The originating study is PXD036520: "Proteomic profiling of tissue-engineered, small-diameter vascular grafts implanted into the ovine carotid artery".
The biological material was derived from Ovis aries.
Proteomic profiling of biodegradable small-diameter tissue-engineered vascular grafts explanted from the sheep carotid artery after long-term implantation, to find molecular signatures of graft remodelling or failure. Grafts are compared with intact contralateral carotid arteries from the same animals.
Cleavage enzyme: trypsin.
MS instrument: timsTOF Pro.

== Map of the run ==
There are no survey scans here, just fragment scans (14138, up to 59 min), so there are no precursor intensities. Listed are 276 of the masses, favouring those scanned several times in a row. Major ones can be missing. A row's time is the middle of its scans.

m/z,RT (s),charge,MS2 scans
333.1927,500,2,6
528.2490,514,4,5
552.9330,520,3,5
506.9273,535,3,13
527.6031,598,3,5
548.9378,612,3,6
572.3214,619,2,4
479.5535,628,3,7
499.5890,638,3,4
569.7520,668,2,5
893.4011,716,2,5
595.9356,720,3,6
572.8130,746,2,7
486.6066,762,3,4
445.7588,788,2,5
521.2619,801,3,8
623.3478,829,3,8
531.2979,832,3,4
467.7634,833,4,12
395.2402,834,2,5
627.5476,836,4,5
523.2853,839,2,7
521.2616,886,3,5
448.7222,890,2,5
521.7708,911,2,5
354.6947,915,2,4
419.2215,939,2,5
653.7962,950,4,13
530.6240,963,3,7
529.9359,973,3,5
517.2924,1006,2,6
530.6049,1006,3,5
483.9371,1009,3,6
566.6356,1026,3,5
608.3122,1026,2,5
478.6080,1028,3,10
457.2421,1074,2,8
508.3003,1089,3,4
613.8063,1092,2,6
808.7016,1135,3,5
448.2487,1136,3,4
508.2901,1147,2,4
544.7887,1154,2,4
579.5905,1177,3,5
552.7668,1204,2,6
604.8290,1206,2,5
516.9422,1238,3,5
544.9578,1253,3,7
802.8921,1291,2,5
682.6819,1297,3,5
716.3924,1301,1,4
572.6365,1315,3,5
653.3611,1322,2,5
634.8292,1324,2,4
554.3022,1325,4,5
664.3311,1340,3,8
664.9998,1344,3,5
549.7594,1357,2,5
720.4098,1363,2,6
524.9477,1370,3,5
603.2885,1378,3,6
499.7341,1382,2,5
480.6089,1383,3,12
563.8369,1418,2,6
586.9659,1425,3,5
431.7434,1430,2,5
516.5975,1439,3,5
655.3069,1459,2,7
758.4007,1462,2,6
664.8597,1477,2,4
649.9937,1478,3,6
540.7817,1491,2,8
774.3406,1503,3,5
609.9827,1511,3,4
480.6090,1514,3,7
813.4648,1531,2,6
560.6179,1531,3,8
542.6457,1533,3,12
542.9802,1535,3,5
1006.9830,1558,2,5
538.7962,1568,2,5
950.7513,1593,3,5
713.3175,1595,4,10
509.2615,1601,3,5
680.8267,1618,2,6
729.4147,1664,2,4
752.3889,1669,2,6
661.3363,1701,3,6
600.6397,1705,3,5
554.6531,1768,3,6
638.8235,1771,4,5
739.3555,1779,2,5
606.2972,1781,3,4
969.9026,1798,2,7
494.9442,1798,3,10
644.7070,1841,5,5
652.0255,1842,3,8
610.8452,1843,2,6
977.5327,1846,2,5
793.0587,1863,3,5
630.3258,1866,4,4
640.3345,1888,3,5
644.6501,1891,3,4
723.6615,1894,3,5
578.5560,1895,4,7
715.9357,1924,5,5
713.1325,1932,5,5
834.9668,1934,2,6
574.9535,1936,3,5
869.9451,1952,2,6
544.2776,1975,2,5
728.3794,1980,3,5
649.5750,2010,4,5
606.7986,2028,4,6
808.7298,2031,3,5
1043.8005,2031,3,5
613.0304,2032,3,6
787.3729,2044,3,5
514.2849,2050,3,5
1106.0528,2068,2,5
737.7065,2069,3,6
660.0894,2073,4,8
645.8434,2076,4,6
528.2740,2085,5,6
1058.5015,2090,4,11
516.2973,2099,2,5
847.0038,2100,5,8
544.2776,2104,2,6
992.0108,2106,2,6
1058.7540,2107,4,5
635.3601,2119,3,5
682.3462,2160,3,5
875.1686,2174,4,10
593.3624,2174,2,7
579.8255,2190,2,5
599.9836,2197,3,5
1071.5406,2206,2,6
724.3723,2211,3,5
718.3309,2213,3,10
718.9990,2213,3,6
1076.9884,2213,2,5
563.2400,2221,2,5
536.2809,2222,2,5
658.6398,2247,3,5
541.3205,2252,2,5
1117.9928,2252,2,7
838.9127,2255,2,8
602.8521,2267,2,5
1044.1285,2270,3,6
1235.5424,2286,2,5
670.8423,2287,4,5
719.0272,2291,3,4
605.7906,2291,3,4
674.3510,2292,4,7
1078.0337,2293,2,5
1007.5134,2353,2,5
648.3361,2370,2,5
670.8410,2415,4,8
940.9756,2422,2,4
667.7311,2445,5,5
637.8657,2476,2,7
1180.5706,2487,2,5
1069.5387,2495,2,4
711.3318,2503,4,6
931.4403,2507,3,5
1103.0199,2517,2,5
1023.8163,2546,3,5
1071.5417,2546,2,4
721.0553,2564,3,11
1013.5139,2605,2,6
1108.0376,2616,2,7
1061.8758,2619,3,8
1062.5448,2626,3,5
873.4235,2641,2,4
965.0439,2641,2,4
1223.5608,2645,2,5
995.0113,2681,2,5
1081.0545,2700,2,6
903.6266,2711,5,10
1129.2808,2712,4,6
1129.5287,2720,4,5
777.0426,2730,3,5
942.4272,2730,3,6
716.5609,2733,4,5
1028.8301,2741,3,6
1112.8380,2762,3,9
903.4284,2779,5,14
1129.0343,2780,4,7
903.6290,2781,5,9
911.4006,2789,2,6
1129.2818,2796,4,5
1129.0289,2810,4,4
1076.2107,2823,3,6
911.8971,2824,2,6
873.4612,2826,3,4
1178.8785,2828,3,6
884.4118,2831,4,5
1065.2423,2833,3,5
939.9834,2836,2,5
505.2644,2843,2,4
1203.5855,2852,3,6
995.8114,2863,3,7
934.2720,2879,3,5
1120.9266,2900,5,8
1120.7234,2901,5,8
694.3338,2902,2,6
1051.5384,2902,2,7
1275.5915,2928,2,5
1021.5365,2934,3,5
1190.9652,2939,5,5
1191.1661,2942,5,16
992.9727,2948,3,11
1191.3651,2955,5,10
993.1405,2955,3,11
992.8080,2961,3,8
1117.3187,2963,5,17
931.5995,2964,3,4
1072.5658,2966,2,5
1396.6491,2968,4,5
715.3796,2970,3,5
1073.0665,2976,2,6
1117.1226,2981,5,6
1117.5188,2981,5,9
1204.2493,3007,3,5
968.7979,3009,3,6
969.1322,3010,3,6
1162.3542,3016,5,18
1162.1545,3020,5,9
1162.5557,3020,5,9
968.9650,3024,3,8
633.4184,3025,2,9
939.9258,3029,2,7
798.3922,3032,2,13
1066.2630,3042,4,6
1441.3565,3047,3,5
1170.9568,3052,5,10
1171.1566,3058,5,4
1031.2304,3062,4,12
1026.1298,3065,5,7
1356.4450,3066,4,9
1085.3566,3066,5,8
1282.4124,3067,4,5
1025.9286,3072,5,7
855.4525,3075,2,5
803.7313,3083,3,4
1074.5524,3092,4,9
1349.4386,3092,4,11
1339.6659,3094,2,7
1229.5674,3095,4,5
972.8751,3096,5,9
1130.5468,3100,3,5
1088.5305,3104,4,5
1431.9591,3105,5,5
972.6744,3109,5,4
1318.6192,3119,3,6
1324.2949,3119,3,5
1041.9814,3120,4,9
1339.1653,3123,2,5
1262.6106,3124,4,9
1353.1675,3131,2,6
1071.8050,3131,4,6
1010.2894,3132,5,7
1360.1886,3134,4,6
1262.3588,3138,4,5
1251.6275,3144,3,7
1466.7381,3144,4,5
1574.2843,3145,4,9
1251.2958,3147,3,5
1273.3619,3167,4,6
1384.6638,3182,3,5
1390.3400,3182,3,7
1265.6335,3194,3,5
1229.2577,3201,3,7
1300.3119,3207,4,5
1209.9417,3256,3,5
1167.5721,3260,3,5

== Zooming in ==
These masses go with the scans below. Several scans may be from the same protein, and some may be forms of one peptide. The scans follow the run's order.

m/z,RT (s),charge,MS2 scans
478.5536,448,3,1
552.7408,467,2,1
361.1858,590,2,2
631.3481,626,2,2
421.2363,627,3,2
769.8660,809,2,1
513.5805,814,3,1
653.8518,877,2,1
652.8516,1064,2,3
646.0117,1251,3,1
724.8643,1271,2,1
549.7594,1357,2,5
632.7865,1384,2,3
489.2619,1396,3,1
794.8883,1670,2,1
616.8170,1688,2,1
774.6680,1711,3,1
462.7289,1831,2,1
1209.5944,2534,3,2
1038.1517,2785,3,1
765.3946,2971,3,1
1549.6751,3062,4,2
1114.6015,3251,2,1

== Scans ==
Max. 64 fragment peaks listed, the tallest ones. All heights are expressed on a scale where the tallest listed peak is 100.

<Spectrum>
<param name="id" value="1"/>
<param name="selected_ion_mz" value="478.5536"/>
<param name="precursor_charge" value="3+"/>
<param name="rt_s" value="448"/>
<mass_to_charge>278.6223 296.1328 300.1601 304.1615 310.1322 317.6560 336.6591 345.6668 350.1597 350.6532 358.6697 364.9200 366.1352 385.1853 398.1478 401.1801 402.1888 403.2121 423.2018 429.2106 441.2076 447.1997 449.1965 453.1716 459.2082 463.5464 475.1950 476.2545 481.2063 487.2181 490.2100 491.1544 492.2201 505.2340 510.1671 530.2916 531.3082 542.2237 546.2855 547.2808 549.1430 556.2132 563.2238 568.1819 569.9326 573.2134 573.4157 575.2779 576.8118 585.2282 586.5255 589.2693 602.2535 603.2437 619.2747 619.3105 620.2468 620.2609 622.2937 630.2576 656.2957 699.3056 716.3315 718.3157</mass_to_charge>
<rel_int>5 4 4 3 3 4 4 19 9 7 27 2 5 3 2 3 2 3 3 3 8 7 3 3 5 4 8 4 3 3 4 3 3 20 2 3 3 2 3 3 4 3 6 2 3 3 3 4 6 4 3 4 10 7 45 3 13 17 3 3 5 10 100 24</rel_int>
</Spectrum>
Matched peaks: 304.16 = y2 +ER; 505.23 = y4 +SN; 619.27 = y5 +N; 716.33 = y6 +P; 358.67 = y6^2; 310.13 = b6^2; 718.32 = b7 +V; 630.26 = b12^2; 401.18 = y3-NH3; 487.22 = y4-H2O; 602.25 = y5-NH3; 699.31 = y6-NH3; 350.16 = y6-NH3^2; 441.21 = b5-H2O; 350.65 = b7-H2O^2; 475.20 = internal GKEC(cam)
Peptide: GSGKEC(cam)VPNSNER
Conf.: 99%

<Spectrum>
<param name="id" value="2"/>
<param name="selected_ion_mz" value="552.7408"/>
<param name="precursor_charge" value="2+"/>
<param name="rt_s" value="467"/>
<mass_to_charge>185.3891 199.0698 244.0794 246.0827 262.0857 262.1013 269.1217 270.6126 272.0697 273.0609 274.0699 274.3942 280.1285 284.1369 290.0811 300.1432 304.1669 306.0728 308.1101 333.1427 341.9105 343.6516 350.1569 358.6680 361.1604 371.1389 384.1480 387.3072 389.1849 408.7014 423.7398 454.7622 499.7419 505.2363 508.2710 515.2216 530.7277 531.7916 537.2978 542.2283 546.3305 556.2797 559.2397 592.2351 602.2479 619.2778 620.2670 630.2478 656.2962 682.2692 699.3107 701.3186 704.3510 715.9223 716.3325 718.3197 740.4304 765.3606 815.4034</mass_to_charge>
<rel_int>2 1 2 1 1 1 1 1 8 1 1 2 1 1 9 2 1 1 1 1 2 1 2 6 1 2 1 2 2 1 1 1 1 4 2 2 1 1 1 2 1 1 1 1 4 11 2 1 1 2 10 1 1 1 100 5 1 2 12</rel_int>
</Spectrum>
Compared with scan 1, this peptide measures about 329.17 Da lighter. Shared peaks include scan 1's y2, y4, y5, y6 and y6^2.
Matched peaks: 304.17 = y2 +ER; 505.24 = y4 +SN; 619.28 = y5 +N; 716.33 = y6 +P; 358.67 = y6^2; 815.40 = y7 +V; 290.08 = b2 +EC(cam); 602.25 = y5-NH3; 699.31 = y6-NH3; 350.16 = y6-NH3^2; 272.07 = b2-H2O; 371.14 = b3-H2O; 262.09 = a2; 361.16 = a3
Peptide: EC(cam)VPNSNER
Conf.: 99%

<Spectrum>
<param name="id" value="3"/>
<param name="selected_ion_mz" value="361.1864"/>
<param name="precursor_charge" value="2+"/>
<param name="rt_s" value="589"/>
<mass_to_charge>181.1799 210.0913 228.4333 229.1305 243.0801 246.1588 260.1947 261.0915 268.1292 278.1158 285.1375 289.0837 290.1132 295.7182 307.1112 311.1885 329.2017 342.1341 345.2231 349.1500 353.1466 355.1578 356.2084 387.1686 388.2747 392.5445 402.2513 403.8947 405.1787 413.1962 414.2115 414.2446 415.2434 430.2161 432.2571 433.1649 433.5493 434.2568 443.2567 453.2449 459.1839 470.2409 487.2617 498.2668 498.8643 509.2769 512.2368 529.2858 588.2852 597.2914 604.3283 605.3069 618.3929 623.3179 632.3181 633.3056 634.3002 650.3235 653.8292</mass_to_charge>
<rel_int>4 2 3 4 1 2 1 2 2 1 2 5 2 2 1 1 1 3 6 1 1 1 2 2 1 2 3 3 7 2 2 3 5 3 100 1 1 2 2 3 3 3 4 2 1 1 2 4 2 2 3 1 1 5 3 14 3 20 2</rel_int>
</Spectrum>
Matched peaks: 246.16 = y2 +AR; 345.22 = y3 +V; 432.26 = y4 +S; 650.32 = y6 +MS; 290.11 = b3 +AMS; 229.13 = y2-NH3; 414.24 = y4-H2O; 632.32 = y6-H2O; 633.31 = y6-NH3; 405.18 = internal MSSV
Peptide: AMSSVAR
Conf.: 75%
Next best: another sequence or form (prob. 25%)

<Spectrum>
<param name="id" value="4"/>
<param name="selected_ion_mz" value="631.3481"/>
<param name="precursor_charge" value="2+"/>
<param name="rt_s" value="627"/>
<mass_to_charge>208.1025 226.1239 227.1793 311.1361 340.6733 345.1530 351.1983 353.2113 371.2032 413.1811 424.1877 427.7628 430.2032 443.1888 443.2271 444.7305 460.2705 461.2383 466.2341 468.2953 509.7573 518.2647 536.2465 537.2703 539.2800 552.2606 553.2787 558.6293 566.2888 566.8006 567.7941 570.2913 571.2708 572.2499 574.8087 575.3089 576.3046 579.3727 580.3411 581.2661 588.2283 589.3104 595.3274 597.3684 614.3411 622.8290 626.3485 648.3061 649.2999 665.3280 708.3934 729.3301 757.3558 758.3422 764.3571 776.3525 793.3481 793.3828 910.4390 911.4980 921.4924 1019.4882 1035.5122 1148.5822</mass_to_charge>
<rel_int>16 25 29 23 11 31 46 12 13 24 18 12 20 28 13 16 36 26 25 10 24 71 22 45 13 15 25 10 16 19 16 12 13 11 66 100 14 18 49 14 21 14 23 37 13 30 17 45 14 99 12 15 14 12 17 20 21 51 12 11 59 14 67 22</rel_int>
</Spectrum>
Matched peaks: 351.20 = y3 +FGK; 466.23 = y4 +D; 537.27 = y5 +A; 665.33 = y6 +Q; 793.38 = y7 +Q; 921.49 = y8 +K; 461.24 = y8^2; 1035.51 = y9 +N; 518.26 = y9^2; 574.81 = y10^2 +L; 227.18 = b2 +IL; 597.37 = b5 +NKQ; 911.50 = b8 +QAD; 648.31 = y6-NH3; 776.35 = y7-NH3; 509.76 = y9-NH3^2; 566.29 = y10-NH3^2; 579.37 = b5-H2O; 580.34 = b5-NH3; 708.39 = b6-NH3; 622.83 = precursor-NH3^2; 371.20 = internal NKQ; 443.19 = internal QQAD
Peptide: ILNKQQADFGK
Conf.: 99%

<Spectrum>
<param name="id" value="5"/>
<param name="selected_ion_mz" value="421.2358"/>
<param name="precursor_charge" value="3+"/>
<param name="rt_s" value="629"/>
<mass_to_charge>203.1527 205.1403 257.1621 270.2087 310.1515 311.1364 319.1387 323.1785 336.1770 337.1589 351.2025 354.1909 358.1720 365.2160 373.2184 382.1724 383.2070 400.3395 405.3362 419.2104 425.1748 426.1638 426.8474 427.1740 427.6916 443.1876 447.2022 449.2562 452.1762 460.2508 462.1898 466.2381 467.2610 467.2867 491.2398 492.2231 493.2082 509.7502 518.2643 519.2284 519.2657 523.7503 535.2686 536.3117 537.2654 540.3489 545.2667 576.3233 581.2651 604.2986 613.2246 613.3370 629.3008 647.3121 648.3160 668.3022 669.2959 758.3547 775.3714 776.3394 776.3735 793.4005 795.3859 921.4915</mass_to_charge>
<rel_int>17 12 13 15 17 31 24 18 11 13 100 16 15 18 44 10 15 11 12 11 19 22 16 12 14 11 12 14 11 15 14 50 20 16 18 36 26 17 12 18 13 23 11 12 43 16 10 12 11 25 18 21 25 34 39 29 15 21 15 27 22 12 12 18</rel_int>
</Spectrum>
The same neutral mass as scan 4, in a different charge state and at about the same time. Shared peaks include scan 4's y3, y5 and y9^2.
Matched peaks: 351.20 = y3 +FGK; 537.27 = y5 +AD; 518.26 = y9^2; 647.31 = y6-H2O; 775.37 = y7-H2O; 509.75 = y9-NH3^2; 443.19 = internal QQAD
Peptide: ILNKQQADFGK
Conf.: 99%

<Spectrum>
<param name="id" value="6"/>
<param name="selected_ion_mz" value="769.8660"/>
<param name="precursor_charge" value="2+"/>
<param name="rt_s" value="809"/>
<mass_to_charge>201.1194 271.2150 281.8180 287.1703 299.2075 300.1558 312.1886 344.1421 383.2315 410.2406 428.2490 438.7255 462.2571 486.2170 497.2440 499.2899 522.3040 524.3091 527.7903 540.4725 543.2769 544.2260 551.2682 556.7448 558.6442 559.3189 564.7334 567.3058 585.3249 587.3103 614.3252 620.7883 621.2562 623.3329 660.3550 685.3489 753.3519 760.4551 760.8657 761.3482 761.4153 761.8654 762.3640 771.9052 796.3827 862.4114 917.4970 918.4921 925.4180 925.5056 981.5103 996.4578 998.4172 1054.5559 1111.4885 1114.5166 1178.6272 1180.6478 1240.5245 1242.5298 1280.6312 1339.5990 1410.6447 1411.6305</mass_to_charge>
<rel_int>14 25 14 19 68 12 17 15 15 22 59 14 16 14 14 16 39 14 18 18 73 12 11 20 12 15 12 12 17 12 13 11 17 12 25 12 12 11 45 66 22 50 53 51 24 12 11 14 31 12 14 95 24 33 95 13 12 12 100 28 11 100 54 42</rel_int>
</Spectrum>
Matched peaks: 522.30 = y4; 796.38 = y6 +NC(cam); 925.42 = y7 +E; 996.46 = y8 +A; 1111.49 = y9 +D; 1240.52 = y10 +E; 1339.60 = y11 +V; 1410.64 = y12 +A; 299.21 = b3 +KAV; 428.25 = b4 +E; 543.28 = b5 +D; 614.33 = b6 +A; 410.24 = b4-H2O; 271.22 = a3; 760.87 = precursor-H2O^2; 761.35 = precursor-NH3^2; 300.16 = internal AVE
Peptide: KAVEDAENC(cam)YLAR
Conf.: 99%
Probably mixed in: LC(cam)VLHEKTPVSEK, 2+, precursor 770.42. Ions: 462.26 = y4; 623.33 = b5; 660.36 = y6; 917.50 = y8; 1054.56 = y9

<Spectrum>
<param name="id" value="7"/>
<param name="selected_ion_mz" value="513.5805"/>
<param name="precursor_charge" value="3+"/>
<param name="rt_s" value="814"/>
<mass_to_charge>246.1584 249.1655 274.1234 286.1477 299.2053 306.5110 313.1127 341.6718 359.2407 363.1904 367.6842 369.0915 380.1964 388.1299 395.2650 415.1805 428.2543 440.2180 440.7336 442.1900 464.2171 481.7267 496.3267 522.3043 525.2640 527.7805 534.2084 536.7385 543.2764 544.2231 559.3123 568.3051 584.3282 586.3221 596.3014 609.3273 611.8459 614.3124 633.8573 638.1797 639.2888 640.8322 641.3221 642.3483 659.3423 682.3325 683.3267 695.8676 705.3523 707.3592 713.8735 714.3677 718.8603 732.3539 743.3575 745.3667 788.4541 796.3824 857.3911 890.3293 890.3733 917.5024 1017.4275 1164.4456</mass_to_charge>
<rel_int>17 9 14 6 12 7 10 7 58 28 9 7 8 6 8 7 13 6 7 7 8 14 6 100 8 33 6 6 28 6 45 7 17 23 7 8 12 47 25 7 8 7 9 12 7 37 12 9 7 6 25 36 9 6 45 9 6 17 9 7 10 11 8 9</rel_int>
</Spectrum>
Same neutral mass as scan 6, at another charge and at about the same time. The peaks in common include scan 6's b3, b4, b5, b6, y4 and y6.
Matched peaks: 246.16 = y2 +AR; 359.24 = y3 +L; 522.30 = y4 +Y; 682.33 = y5 +C(cam); 341.67 = y5^2; 796.38 = y6 +N; 299.21 = b3 +KAV; 428.25 = b4 +E; 543.28 = b5 +D; 614.31 = b6 +A; 743.36 = b7 +E; 857.39 = b8 +N; 1017.43 = b9 +C(cam); 525.26 = b5-H2O; 596.30 = b6-H2O; 586.32 = a6; 415.18 = internal AVED
Peptide: KAVEDAENC(cam)YLAR
Conf.: 99%

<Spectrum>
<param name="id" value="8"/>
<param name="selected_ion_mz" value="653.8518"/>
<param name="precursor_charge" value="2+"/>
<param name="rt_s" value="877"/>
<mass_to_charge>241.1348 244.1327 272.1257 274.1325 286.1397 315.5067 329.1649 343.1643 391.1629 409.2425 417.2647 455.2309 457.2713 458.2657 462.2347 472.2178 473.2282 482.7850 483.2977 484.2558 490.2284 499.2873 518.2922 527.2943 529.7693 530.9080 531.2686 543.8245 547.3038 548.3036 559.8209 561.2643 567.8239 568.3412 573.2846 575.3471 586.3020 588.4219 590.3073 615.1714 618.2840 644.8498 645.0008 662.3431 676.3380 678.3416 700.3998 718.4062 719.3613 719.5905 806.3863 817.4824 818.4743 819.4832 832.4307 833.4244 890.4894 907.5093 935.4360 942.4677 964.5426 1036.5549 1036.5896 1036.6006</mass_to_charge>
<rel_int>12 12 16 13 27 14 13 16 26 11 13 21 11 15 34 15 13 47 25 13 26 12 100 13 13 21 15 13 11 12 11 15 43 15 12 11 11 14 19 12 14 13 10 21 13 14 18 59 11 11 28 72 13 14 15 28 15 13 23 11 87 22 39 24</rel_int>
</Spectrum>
Matched peaks: 590.31 = y5; 718.41 = y6 +K; 817.48 = y7 +V; 409.24 = y7^2; 964.54 = y8 +F; 482.79 = y8^2; 518.29 = y9^2 +A; 567.82 = y10^2 +V; 272.13 = b3 +GDV; 343.16 = b4 +A; 490.23 = b5 +F; 832.43 = b8 +VKD; 531.27 = b10^2 +QT; 457.27 = y4-H2O; 458.27 = y4-NH3; 573.28 = y5-NH3; 700.40 = y6-H2O; 472.22 = b5-H2O; 942.47 = b9-H2O; 244.13 = a3; 462.23 = a5; 644.85 = precursor-H2O^2; 286.14 = internal DVA
Peptide: GDVAFVKDQTVK
Conf.: 99%

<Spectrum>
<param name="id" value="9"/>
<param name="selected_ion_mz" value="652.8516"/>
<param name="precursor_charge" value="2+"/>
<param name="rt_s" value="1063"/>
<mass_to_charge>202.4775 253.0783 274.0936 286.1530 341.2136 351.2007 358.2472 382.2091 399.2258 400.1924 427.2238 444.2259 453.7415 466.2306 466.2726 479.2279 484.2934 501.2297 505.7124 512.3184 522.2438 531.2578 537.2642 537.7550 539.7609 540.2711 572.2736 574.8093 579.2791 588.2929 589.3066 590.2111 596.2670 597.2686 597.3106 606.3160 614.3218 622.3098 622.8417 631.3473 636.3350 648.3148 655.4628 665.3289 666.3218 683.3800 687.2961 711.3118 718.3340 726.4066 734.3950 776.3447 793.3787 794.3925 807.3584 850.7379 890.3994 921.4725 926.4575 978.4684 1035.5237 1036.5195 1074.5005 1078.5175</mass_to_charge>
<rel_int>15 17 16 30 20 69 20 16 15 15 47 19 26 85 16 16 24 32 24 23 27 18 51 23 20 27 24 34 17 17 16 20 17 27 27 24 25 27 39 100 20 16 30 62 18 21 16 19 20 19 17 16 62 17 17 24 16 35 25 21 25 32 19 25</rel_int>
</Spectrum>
Compared with scan 5, the neutral mass is about 43.00 Da heavier. Recurring here: that scan's y3 and y5. Shifted by that mass, divided by the ion's charge: scan 5's y9^2 to 539.76.
Matched peaks: 351.20 = y3 +FGK; 466.23 = y4 +D; 537.26 = y5 +A; 665.33 = y6 +Q; 793.38 = y7 +Q; 1078.52 = y9 +NK(carb); 539.76 = y9^2; 341.21 = b3 +ILN; 512.32 = b4 +K(carb); 776.34 = y7-NH3; 531.26 = y9-NH3^2
Peptide: ILNK(carb)QQADFGK
Conf.: 80%
Next best: (carb)-ILNKQQADFGK (prob. 5%)

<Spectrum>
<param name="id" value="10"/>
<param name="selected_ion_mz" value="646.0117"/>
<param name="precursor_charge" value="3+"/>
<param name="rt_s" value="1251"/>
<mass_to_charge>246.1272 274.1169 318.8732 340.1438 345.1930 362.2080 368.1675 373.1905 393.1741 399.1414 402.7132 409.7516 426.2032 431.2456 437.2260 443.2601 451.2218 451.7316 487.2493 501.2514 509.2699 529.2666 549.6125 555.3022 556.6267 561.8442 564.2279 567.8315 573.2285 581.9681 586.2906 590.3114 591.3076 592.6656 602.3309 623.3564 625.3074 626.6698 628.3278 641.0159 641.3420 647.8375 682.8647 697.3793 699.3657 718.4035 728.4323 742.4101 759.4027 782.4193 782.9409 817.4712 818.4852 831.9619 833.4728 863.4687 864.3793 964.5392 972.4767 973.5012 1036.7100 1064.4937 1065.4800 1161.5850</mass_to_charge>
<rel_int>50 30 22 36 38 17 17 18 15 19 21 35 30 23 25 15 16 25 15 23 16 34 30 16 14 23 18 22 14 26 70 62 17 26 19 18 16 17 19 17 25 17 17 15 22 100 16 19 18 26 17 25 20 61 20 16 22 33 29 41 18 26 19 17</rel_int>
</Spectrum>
Against scan 8, the neutral mass is about 629.32 Da heavier. The peaks in common include that scan's y5, y6, y7, y8 and y10^2. Shifted by that mass: scan 8's b4 to 972.48 (b9 here).
Matched peaks: 590.31 = y5; 718.40 = y6 +K; 817.47 = y7 +V; 964.54 = y8 +F; 567.83 = y10^2 +VA; 782.42 = y14^2; 831.96 = y15^2 +V; 592.67 = y16^3 +L; 274.12 = b2 +C(cam)L; 373.19 = b3 +V; 451.22 = b8^2; 972.48 = b9 +A; 393.17 = b7-NH3^2; 246.13 = a2; 345.19 = a3
Peptide: C(cam)LVEKGDVAFVKDQTVK
Conf.: 99%

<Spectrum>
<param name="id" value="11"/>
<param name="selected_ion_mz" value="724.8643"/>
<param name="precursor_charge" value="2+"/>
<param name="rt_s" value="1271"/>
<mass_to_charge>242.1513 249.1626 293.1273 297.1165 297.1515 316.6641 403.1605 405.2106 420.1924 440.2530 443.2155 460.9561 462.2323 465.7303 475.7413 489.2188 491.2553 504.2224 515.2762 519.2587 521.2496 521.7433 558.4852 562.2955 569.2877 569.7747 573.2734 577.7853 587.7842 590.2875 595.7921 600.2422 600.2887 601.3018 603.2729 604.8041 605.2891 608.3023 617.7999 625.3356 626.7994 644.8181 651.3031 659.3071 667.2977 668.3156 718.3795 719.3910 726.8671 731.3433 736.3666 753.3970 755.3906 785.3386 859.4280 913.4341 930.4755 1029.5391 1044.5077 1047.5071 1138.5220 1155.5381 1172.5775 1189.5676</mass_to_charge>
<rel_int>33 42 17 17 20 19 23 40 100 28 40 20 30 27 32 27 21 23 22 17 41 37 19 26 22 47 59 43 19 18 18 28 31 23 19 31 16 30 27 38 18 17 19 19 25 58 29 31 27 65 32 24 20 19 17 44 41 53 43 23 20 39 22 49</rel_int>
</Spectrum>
Matched peaks: 420.19 = y3 +C(cam)QL; 519.26 = y4 +V; 731.34 = y6 +PD; 859.43 = y7 +K; 1044.51 = y9 +GQ; 1172.58 = y10 +Q; 668.32 = y11^2 +Y; 405.21 = b3 +LYQ; 462.23 = b4 +G; 590.29 = b5 +Q; 718.38 = b6 +K; 930.48 = b8 +PD; 465.73 = b8^2; 1029.54 = b9 +V; 515.28 = b9^2; 1189.57 = b10 +C(cam); 659.31 = b11^2 +Q; 403.16 = y3-NH3; 1155.54 = y10-NH3; 577.79 = y10-H2O^2; 573.27 = b5-NH3; 913.43 = b8-NH3; 249.16 = a2; 562.30 = a5; 600.24 = internal PDVC(cam)Q
Peptide: LYQGQKPDVC(cam)QL
Conf.: 99%

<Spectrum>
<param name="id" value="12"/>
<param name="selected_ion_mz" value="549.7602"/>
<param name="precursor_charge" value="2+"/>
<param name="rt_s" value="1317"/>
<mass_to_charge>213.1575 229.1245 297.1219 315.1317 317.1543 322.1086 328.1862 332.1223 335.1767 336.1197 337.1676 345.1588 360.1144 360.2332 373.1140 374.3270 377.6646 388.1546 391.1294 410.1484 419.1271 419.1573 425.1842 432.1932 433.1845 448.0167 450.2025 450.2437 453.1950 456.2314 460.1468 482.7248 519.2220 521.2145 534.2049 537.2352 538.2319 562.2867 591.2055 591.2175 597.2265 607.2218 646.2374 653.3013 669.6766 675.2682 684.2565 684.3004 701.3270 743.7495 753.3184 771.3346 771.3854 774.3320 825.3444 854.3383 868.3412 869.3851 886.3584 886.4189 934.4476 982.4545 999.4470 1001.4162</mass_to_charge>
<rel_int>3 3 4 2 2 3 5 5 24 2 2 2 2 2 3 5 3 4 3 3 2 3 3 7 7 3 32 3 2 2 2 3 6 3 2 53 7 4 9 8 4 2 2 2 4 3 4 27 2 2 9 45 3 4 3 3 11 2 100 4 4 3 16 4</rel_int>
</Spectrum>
Matched peaks: 771.33 = y8; 886.36 = y9 +D; 213.16 = b2 +LV; 328.19 = b3 +D; 868.34 = y9-H2O; 425.18 = b9-H2O^2
Peptide: LVDGGGHC(cam)AGR
Conf.: 60%
Next best: another sequence or form (prob. 40%)

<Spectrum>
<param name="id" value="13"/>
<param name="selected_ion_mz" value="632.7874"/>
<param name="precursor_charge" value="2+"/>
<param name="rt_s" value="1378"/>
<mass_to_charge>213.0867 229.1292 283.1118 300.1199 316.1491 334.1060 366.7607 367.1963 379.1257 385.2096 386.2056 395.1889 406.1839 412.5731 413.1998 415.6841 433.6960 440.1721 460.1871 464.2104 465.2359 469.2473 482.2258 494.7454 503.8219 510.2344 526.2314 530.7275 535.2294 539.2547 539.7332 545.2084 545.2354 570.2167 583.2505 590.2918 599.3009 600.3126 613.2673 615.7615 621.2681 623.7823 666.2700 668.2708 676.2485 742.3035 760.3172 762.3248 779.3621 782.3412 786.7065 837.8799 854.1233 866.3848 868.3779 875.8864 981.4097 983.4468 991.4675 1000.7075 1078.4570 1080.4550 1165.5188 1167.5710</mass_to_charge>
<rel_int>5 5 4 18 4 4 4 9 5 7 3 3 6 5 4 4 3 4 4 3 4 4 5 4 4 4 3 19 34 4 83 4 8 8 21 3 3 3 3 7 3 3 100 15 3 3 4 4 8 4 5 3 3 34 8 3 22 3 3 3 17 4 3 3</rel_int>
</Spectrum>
Matched peaks: 406.18 = y3 +C(cam)AR; 535.23 = y4 +E; 666.27 = y5 +M; 779.36 = y6 +I; 866.38 = y7 +S; 433.70 = y7^2; 981.41 = y8 +D; 1078.46 = y9 +P; 539.73 = y9^2; 583.25 = y10^2 +S; 599.30 = b6; 229.13 = y2-NH3; 762.32 = y6-NH3; 530.73 = y9-H2O^2; 623.78 = precursor-H2O^2; 213.09 = internal PD; 300.12 = internal SPD; 316.15 = internal DSI; 413.20 = internal PDSI
Peptide: VSPDSIMEC(cam)AR
Conf.: 99%

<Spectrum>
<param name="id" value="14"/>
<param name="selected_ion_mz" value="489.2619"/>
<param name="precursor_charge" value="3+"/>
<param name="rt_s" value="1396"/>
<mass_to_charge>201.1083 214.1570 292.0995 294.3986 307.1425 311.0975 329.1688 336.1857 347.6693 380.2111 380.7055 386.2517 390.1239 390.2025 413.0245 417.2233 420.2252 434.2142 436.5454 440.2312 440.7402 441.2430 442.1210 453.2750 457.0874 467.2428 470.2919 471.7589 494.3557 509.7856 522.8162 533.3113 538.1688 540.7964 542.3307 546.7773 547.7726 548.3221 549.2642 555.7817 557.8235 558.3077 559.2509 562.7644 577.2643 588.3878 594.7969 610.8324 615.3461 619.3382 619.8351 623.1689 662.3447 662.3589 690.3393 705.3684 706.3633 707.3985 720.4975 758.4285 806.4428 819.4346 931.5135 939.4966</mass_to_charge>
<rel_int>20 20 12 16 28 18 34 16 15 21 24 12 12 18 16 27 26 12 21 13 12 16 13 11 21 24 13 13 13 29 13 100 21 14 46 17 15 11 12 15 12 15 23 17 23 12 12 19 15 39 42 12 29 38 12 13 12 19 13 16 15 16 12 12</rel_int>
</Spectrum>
Matched peaks: 307.14 = y2 +C(cam)K; 420.23 = y3 +L; 533.31 = y4 +L; 662.36 = y5 +E; 619.34 = y10^2; 542.33 = b5; 467.24 = b8^2 +DFE; 546.78 = y9-NH3^2; 610.83 = y10-NH3^2; 390.20 = internal FEL; 619.84 = y10^2 isotope
Peptide: DLKKGDFELLC(cam)K
Conf.: 99%

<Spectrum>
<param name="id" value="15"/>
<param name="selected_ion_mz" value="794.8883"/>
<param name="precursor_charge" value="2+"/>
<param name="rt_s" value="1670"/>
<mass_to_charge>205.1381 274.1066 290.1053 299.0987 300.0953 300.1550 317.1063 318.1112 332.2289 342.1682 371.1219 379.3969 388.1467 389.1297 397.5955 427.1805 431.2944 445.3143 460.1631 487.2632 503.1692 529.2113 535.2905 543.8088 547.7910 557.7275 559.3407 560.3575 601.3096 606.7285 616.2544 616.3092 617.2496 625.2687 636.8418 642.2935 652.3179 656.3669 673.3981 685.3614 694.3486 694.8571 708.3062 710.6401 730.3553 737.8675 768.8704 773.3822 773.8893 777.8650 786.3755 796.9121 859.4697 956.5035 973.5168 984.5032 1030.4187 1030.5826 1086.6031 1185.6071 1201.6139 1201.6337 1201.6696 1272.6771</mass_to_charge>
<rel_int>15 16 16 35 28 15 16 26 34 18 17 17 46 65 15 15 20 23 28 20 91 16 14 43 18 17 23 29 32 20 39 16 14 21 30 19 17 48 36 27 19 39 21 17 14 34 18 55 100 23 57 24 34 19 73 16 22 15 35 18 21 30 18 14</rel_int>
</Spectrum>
Matched peaks: 332.23 = y3 +KGK; 445.31 = y4 +L; 673.40 = y6 +NN; 859.47 = y7 +W; 973.52 = y8 +N; 487.26 = y8^2; 1086.60 = y9 +L; 543.81 = y9^2; 1201.63 = y10 +D; 601.31 = y10^2; 1272.68 = y11 +A; 636.84 = y11^2; 694.35 = y12^2 +D; 737.87 = y13^2 +S; 317.11 = b3 +(carb)-ASD; 388.15 = b4 +A; 503.17 = b5 +D; 616.25 = b6 +L; 1030.42 = b9 +NWN; 656.37 = y6-NH3; 956.50 = y8-NH3; 535.29 = y9-NH3^2; 299.10 = b3-H2O; 786.38 = precursor-NH3^2; 300.16 = internal ADL; 389.13 = internal SDAD; 529.21 = internal NWNN
Peptide: (carb)-ASDADLNWNNLKGK
Conf.: 90%

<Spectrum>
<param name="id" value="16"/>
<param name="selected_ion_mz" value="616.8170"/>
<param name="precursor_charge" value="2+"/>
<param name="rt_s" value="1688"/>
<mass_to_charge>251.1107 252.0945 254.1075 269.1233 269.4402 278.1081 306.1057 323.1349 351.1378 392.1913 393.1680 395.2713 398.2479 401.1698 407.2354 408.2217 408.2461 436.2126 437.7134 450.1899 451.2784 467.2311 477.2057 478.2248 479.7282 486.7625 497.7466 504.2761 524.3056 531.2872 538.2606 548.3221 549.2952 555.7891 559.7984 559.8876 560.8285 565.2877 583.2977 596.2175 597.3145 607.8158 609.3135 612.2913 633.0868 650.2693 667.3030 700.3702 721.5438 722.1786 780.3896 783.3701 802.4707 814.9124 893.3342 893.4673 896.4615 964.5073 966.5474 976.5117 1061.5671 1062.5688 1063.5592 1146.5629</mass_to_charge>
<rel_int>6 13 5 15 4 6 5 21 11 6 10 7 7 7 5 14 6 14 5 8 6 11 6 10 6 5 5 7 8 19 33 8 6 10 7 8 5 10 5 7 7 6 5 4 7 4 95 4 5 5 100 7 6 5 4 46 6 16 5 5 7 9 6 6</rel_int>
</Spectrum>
Matched peaks: 467.23 = y3 +YER; 538.26 = y4 +A; 667.30 = y5 +E; 780.39 = y6 +L; 893.47 = y7 +L; 964.51 = y8 +A; 1061.57 = y9 +P; 531.29 = y9^2; 559.80 = y10^2 +G; 269.12 = b3 +NGP; 450.19 = y3-NH3; 650.27 = y5-NH3; 251.11 = b3-H2O; 252.09 = b3-NH3; 323.13 = b4-NH3; 436.21 = b5-NH3; 548.32 = b6-H2O; 549.30 = b6-NH3; 607.82 = precursor-H2O^2; 524.31 = internal PALLE; 1062.57 = y9 isotope
Peptide: NGPALLEAYER
Conf.: 99%

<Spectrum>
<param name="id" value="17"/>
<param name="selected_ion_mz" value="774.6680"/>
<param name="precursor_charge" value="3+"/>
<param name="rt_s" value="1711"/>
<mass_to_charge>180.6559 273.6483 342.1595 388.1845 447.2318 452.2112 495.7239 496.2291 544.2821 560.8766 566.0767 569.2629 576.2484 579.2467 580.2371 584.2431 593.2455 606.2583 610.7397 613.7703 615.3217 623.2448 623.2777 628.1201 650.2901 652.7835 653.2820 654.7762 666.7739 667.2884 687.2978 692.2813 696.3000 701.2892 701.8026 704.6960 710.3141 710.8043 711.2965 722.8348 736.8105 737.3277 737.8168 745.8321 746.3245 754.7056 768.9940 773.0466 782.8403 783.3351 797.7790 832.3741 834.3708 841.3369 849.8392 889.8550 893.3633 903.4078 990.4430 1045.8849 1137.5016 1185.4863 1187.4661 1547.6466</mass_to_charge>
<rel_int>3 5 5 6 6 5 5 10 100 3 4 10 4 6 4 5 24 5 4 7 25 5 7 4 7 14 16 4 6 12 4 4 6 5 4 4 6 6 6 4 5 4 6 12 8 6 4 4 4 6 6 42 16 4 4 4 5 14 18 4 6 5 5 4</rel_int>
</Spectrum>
Matched peaks: 447.23 = y4; 544.28 = y5 +P; 615.32 = y6 +A; 388.18 = y7^2 +C(cam); 832.37 = y8 +G; 903.41 = y9 +A; 452.21 = y9^2; 990.44 = y10 +S; 495.72 = y10^2; 1137.50 = y11 +F; 569.26 = y11^2; 1185.49 = b9; 593.25 = b9^2; 666.77 = b10^2 +F; 1547.65 = b13 +SAG; 889.86 = b15^2 +C(cam)A; 584.24 = b9-H2O^2; 701.29 = b11-H2O^2; 736.81 = b12-H2O^2; 768.99 = precursor-NH3^3
Peptide: IN(deam)NC(cam)KFDEYFSAGC(cam)APGSQR
Conf.: 60%
Next best: INN(deam)C(cam)KFDEYFSAGC(cam)APGSQR (prob. 25%); another sequence or form (prob. 15%)

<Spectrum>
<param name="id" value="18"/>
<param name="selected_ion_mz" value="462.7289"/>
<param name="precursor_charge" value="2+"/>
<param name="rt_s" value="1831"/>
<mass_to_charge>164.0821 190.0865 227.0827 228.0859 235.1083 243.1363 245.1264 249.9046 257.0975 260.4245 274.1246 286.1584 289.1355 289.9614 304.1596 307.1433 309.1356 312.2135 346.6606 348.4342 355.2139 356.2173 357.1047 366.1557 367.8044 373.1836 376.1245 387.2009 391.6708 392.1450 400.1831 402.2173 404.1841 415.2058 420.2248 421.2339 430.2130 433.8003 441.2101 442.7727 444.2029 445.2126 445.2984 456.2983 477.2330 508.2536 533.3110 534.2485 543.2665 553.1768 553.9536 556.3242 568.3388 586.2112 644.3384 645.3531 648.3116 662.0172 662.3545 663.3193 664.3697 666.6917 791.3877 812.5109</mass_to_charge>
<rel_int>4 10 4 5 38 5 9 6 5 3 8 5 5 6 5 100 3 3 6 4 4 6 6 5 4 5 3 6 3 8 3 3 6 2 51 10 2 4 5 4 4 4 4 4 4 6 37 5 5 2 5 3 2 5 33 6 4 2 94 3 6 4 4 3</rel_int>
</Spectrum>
Against scan 14, the neutral mass is about 541.32 Da lighter. Shared peaks include that scan's y2, y3, y4 and y5.
Matched peaks: 307.14 = y2 +C(cam)K; 420.22 = y3 +L; 533.31 = y4 +L; 662.35 = y5 +E; 392.15 = b3 +DFE; 402.22 = y3-H2O; 644.34 = y5-H2O; 235.11 = a2; 356.22 = internal ELL
Peptide: DFELLC(cam)K
Conf.: 95%

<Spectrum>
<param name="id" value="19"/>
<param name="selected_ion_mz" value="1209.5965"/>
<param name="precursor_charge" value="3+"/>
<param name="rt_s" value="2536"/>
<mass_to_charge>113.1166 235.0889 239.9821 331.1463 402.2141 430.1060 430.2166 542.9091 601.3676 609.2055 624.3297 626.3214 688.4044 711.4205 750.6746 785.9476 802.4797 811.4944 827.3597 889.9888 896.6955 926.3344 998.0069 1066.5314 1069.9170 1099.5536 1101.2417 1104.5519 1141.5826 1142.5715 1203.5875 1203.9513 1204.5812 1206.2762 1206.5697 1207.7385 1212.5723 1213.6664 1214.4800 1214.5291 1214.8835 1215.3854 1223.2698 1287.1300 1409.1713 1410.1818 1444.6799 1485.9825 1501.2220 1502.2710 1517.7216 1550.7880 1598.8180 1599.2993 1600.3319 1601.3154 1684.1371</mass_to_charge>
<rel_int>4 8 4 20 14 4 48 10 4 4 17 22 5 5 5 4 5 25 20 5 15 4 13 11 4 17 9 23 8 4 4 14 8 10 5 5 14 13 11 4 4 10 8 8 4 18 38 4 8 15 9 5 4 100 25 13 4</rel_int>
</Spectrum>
Matched peaks: none made
Peptide: no confident match

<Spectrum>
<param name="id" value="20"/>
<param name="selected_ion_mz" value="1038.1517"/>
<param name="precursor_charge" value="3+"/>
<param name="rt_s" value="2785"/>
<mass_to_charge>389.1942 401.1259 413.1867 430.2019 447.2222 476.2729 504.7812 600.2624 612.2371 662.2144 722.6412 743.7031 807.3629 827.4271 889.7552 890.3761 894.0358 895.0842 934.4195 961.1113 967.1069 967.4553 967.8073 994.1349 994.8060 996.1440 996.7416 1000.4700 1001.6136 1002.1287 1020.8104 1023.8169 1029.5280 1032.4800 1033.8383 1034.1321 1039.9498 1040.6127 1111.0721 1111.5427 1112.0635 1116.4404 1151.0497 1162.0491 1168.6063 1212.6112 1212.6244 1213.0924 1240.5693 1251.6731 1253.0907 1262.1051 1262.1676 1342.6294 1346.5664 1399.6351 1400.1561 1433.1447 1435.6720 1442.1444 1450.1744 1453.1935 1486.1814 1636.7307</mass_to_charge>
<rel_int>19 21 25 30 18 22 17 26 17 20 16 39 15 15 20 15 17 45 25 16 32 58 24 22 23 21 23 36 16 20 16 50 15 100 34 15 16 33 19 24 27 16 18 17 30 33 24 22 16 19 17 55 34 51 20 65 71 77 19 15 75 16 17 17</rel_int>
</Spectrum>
Matched peaks: 827.43 = y14^2; 1111.07 = y18^2; 1262.11 = y21^2 +TSN; 1399.64 = y23^2 +DC(cam); 1450.17 = y24^2 +T; 967.11 = y24^3; 1433.14 = b24^2; 1253.09 = y21-H2O^2; 1032.48 = precursor-NH3^3
Peptide: (carb)-AVTDC(cam)TSNFC(cam)LFQSTSKDLLFRDDTK
Conf.: 35%
Next best: another sequence or form (prob. 65%)

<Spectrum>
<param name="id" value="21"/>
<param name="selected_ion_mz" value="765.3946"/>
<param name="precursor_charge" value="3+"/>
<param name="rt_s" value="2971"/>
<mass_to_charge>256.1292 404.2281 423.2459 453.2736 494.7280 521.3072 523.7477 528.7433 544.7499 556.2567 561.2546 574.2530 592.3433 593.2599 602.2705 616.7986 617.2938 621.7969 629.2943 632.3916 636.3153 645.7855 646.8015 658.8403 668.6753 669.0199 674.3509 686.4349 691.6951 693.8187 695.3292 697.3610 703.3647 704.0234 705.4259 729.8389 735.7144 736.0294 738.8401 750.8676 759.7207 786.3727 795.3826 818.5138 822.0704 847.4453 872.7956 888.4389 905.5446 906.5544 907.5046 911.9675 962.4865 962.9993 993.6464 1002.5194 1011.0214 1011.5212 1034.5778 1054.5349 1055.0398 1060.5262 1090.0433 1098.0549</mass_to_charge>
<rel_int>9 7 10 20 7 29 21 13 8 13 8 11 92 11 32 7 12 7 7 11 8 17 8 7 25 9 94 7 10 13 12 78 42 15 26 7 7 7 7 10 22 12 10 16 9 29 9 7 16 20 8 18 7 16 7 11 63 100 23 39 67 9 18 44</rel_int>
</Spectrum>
Matched peaks: 521.31 = y4; 592.34 = y5 +A; 705.43 = y6 +I; 818.51 = y7 +L; 905.54 = y8 +S; 453.27 = y8^2; 1034.58 = y9 +E; 847.45 = y14^2; 911.97 = y15^2 +E; 962.49 = y16^2 +T; 1011.02 = y17^2 +P; 674.35 = y17^3; 1054.53 = y18^2 +S; 1098.05 = y19^2 +S; 574.25 = b10^2; 695.33 = b12^2 +IE; 738.84 = b13^2 +S; 795.38 = b14^2 +L; 404.23 = y3-H2O; 1002.52 = y17-NH3^2; 256.13 = b3-H2O; 621.80 = b11-H2O^2; 729.84 = b13-H2O^2; 786.37 = b14-H2O^2; 759.72 = precursor-NH3^3; 1011.52 = y17^2 isotope; 1055.04 = y18^2 isotope
Peptide: VSSPTETERC(cam)IESLIAVFQK
Conf.: 99%

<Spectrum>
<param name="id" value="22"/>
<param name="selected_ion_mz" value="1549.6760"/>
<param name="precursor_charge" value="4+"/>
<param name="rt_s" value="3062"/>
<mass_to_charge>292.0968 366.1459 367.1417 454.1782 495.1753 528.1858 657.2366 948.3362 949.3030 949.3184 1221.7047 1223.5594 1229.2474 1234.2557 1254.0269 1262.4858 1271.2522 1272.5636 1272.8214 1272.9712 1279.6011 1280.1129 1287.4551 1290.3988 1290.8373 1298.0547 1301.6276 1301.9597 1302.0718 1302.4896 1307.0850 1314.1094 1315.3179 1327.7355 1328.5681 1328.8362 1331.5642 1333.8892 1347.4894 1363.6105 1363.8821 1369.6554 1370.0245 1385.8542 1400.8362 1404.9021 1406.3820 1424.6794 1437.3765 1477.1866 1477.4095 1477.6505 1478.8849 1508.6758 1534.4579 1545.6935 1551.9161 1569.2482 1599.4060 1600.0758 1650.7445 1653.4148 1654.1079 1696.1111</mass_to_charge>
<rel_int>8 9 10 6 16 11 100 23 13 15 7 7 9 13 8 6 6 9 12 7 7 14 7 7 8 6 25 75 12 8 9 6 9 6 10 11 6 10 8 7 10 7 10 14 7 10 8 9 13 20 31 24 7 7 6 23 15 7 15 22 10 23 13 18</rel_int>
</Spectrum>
Matched peaks: none made
Peptide: unidentified

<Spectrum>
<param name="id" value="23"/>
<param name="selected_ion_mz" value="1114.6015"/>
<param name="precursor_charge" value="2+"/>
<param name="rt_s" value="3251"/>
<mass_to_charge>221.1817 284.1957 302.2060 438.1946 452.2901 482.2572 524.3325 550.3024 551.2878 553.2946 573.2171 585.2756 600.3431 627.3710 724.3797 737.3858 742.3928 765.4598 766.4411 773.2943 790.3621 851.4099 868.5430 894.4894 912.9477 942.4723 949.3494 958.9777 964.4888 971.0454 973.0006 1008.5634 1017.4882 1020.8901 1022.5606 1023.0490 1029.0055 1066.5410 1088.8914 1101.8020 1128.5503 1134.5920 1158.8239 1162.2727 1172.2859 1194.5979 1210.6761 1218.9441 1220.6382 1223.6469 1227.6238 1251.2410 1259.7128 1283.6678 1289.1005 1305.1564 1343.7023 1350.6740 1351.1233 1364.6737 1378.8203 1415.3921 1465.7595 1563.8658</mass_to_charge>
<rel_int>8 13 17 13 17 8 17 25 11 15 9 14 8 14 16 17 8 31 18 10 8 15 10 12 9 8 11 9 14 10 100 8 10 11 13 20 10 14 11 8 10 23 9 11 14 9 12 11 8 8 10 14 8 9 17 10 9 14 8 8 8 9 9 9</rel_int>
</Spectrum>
Matched peaks: 550.30 = y4; 851.41 = y6 +DW; 964.49 = y7 +I; 1134.59 = y9 +GI; 1350.67 = y11 +ES; 973.00 = y17^2; 1022.56 = y18^2 +V; 284.20 = b3 +ALV; 452.29 = b5 +PA; 765.46 = b8 +AEL
Peptide: ALVPAAELLESGIIDWDLFR
Conf.: 90%

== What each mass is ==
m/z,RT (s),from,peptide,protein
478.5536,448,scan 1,GSGKEC(cam)VPNSNER,Signal recognition particle receptor subunit beta (A0A836AQP3)
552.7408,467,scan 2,EC(cam)VPNSNER,Signal recognition particle receptor subunit beta (A0A836AQP3)
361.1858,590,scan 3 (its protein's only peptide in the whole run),AMSSVAR (uncertain),"SKA complex subunit 1 (A0A6P3EG34), if the peptide is right (rests on one peptide)"
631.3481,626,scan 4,ILNKQQADFGK,Signal recognition particle receptor subunit beta (A0A836AQP3)
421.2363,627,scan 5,ILNKQQADFGK,Signal recognition particle receptor subunit beta (A0A836AQP3)
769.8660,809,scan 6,KAVEDAENC(cam)YLAR,Signal recognition particle receptor subunit beta (A0A836AQP3)
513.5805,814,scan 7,KAVEDAENC(cam)YLAR,Signal recognition particle receptor subunit beta (A0A836AQP3)
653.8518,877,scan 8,GDVAFVKDQTVK,Signal recognition particle receptor subunit beta (A0A836AQP3)
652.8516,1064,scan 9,ILNK(carb)QQADFGK (site uncertain),Signal recognition particle receptor subunit beta (A0A836AQP3)
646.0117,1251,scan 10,C(cam)LVEKGDVAFVKDQTVK,Signal recognition particle receptor subunit beta (A0A836AQP3)
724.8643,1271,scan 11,LYQGQKPDVC(cam)QL,Gamma-interferon-inducible lysosomal thiol reductase (A0A836D2L9)
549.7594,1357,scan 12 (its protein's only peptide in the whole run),LVDGGGHC(cam)AGR (uncertain),"Uncharacterized protein (A0AC11B342), if the peptide is right (rests on one peptide)"
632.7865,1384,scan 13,VSPDSIMEC(cam)AR,Gamma-interferon-inducible lysosomal thiol reductase (A0A836D2L9)
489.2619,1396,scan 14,DLKKGDFELLC(cam)K,Signal recognition particle receptor subunit beta (A0A836AQP3)
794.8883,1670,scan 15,(carb)-ASDADLNWNNLKGK,Signal recognition particle receptor subunit beta (A0A836AQP3)
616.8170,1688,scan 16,NGPALLEAYER,Drebrin-like protein (A0A835ZPK4)
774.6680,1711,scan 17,IN(deam)NC(cam)KFDEYFSAGC(cam)APGSQR (site uncertain),Signal recognition particle receptor subunit beta (A0A836AQP3)
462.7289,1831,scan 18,DFELLC(cam)K,Signal recognition particle receptor subunit beta (A0A836AQP3)
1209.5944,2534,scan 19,unknown,-
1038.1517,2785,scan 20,(carb)-AVTDC(cam)TSNFC(cam)LFQSTSKDLLFRDDTK (only a guess),"Signal recognition particle receptor subunit beta (A0A836AQP3), if the peptide is right"
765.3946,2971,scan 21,VSSPTETERC(cam)IESLIAVFQK,Protein S100-A11 (A0A836AE43)
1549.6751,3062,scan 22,unknown,-
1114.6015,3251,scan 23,ALVPAAELLESGIIDWDLFR,PLEC

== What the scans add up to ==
- Scans 1, 2, 4, 5, 6, 7, 8, 9, 10, 14, 15, 17 and 18: 10 peptides of Signal recognition particle receptor subunit beta (JEQ12_001804, A0A836AQP3). These scans cover residues 1135-1148, 1172-1191, 1205-1217, 1227-1243, 1257-1268, 1273-1285 and 1304-1314 of its 1662 residues. Scan 20 may belong here too.
- Scans 11 and 13: 2 peptides of Gamma-interferon-inducible lysosomal thiol reductase (JEQ12_016073, A0A836D2L9). These scans cover residues 165-175 and 223-234 of its 245 residues.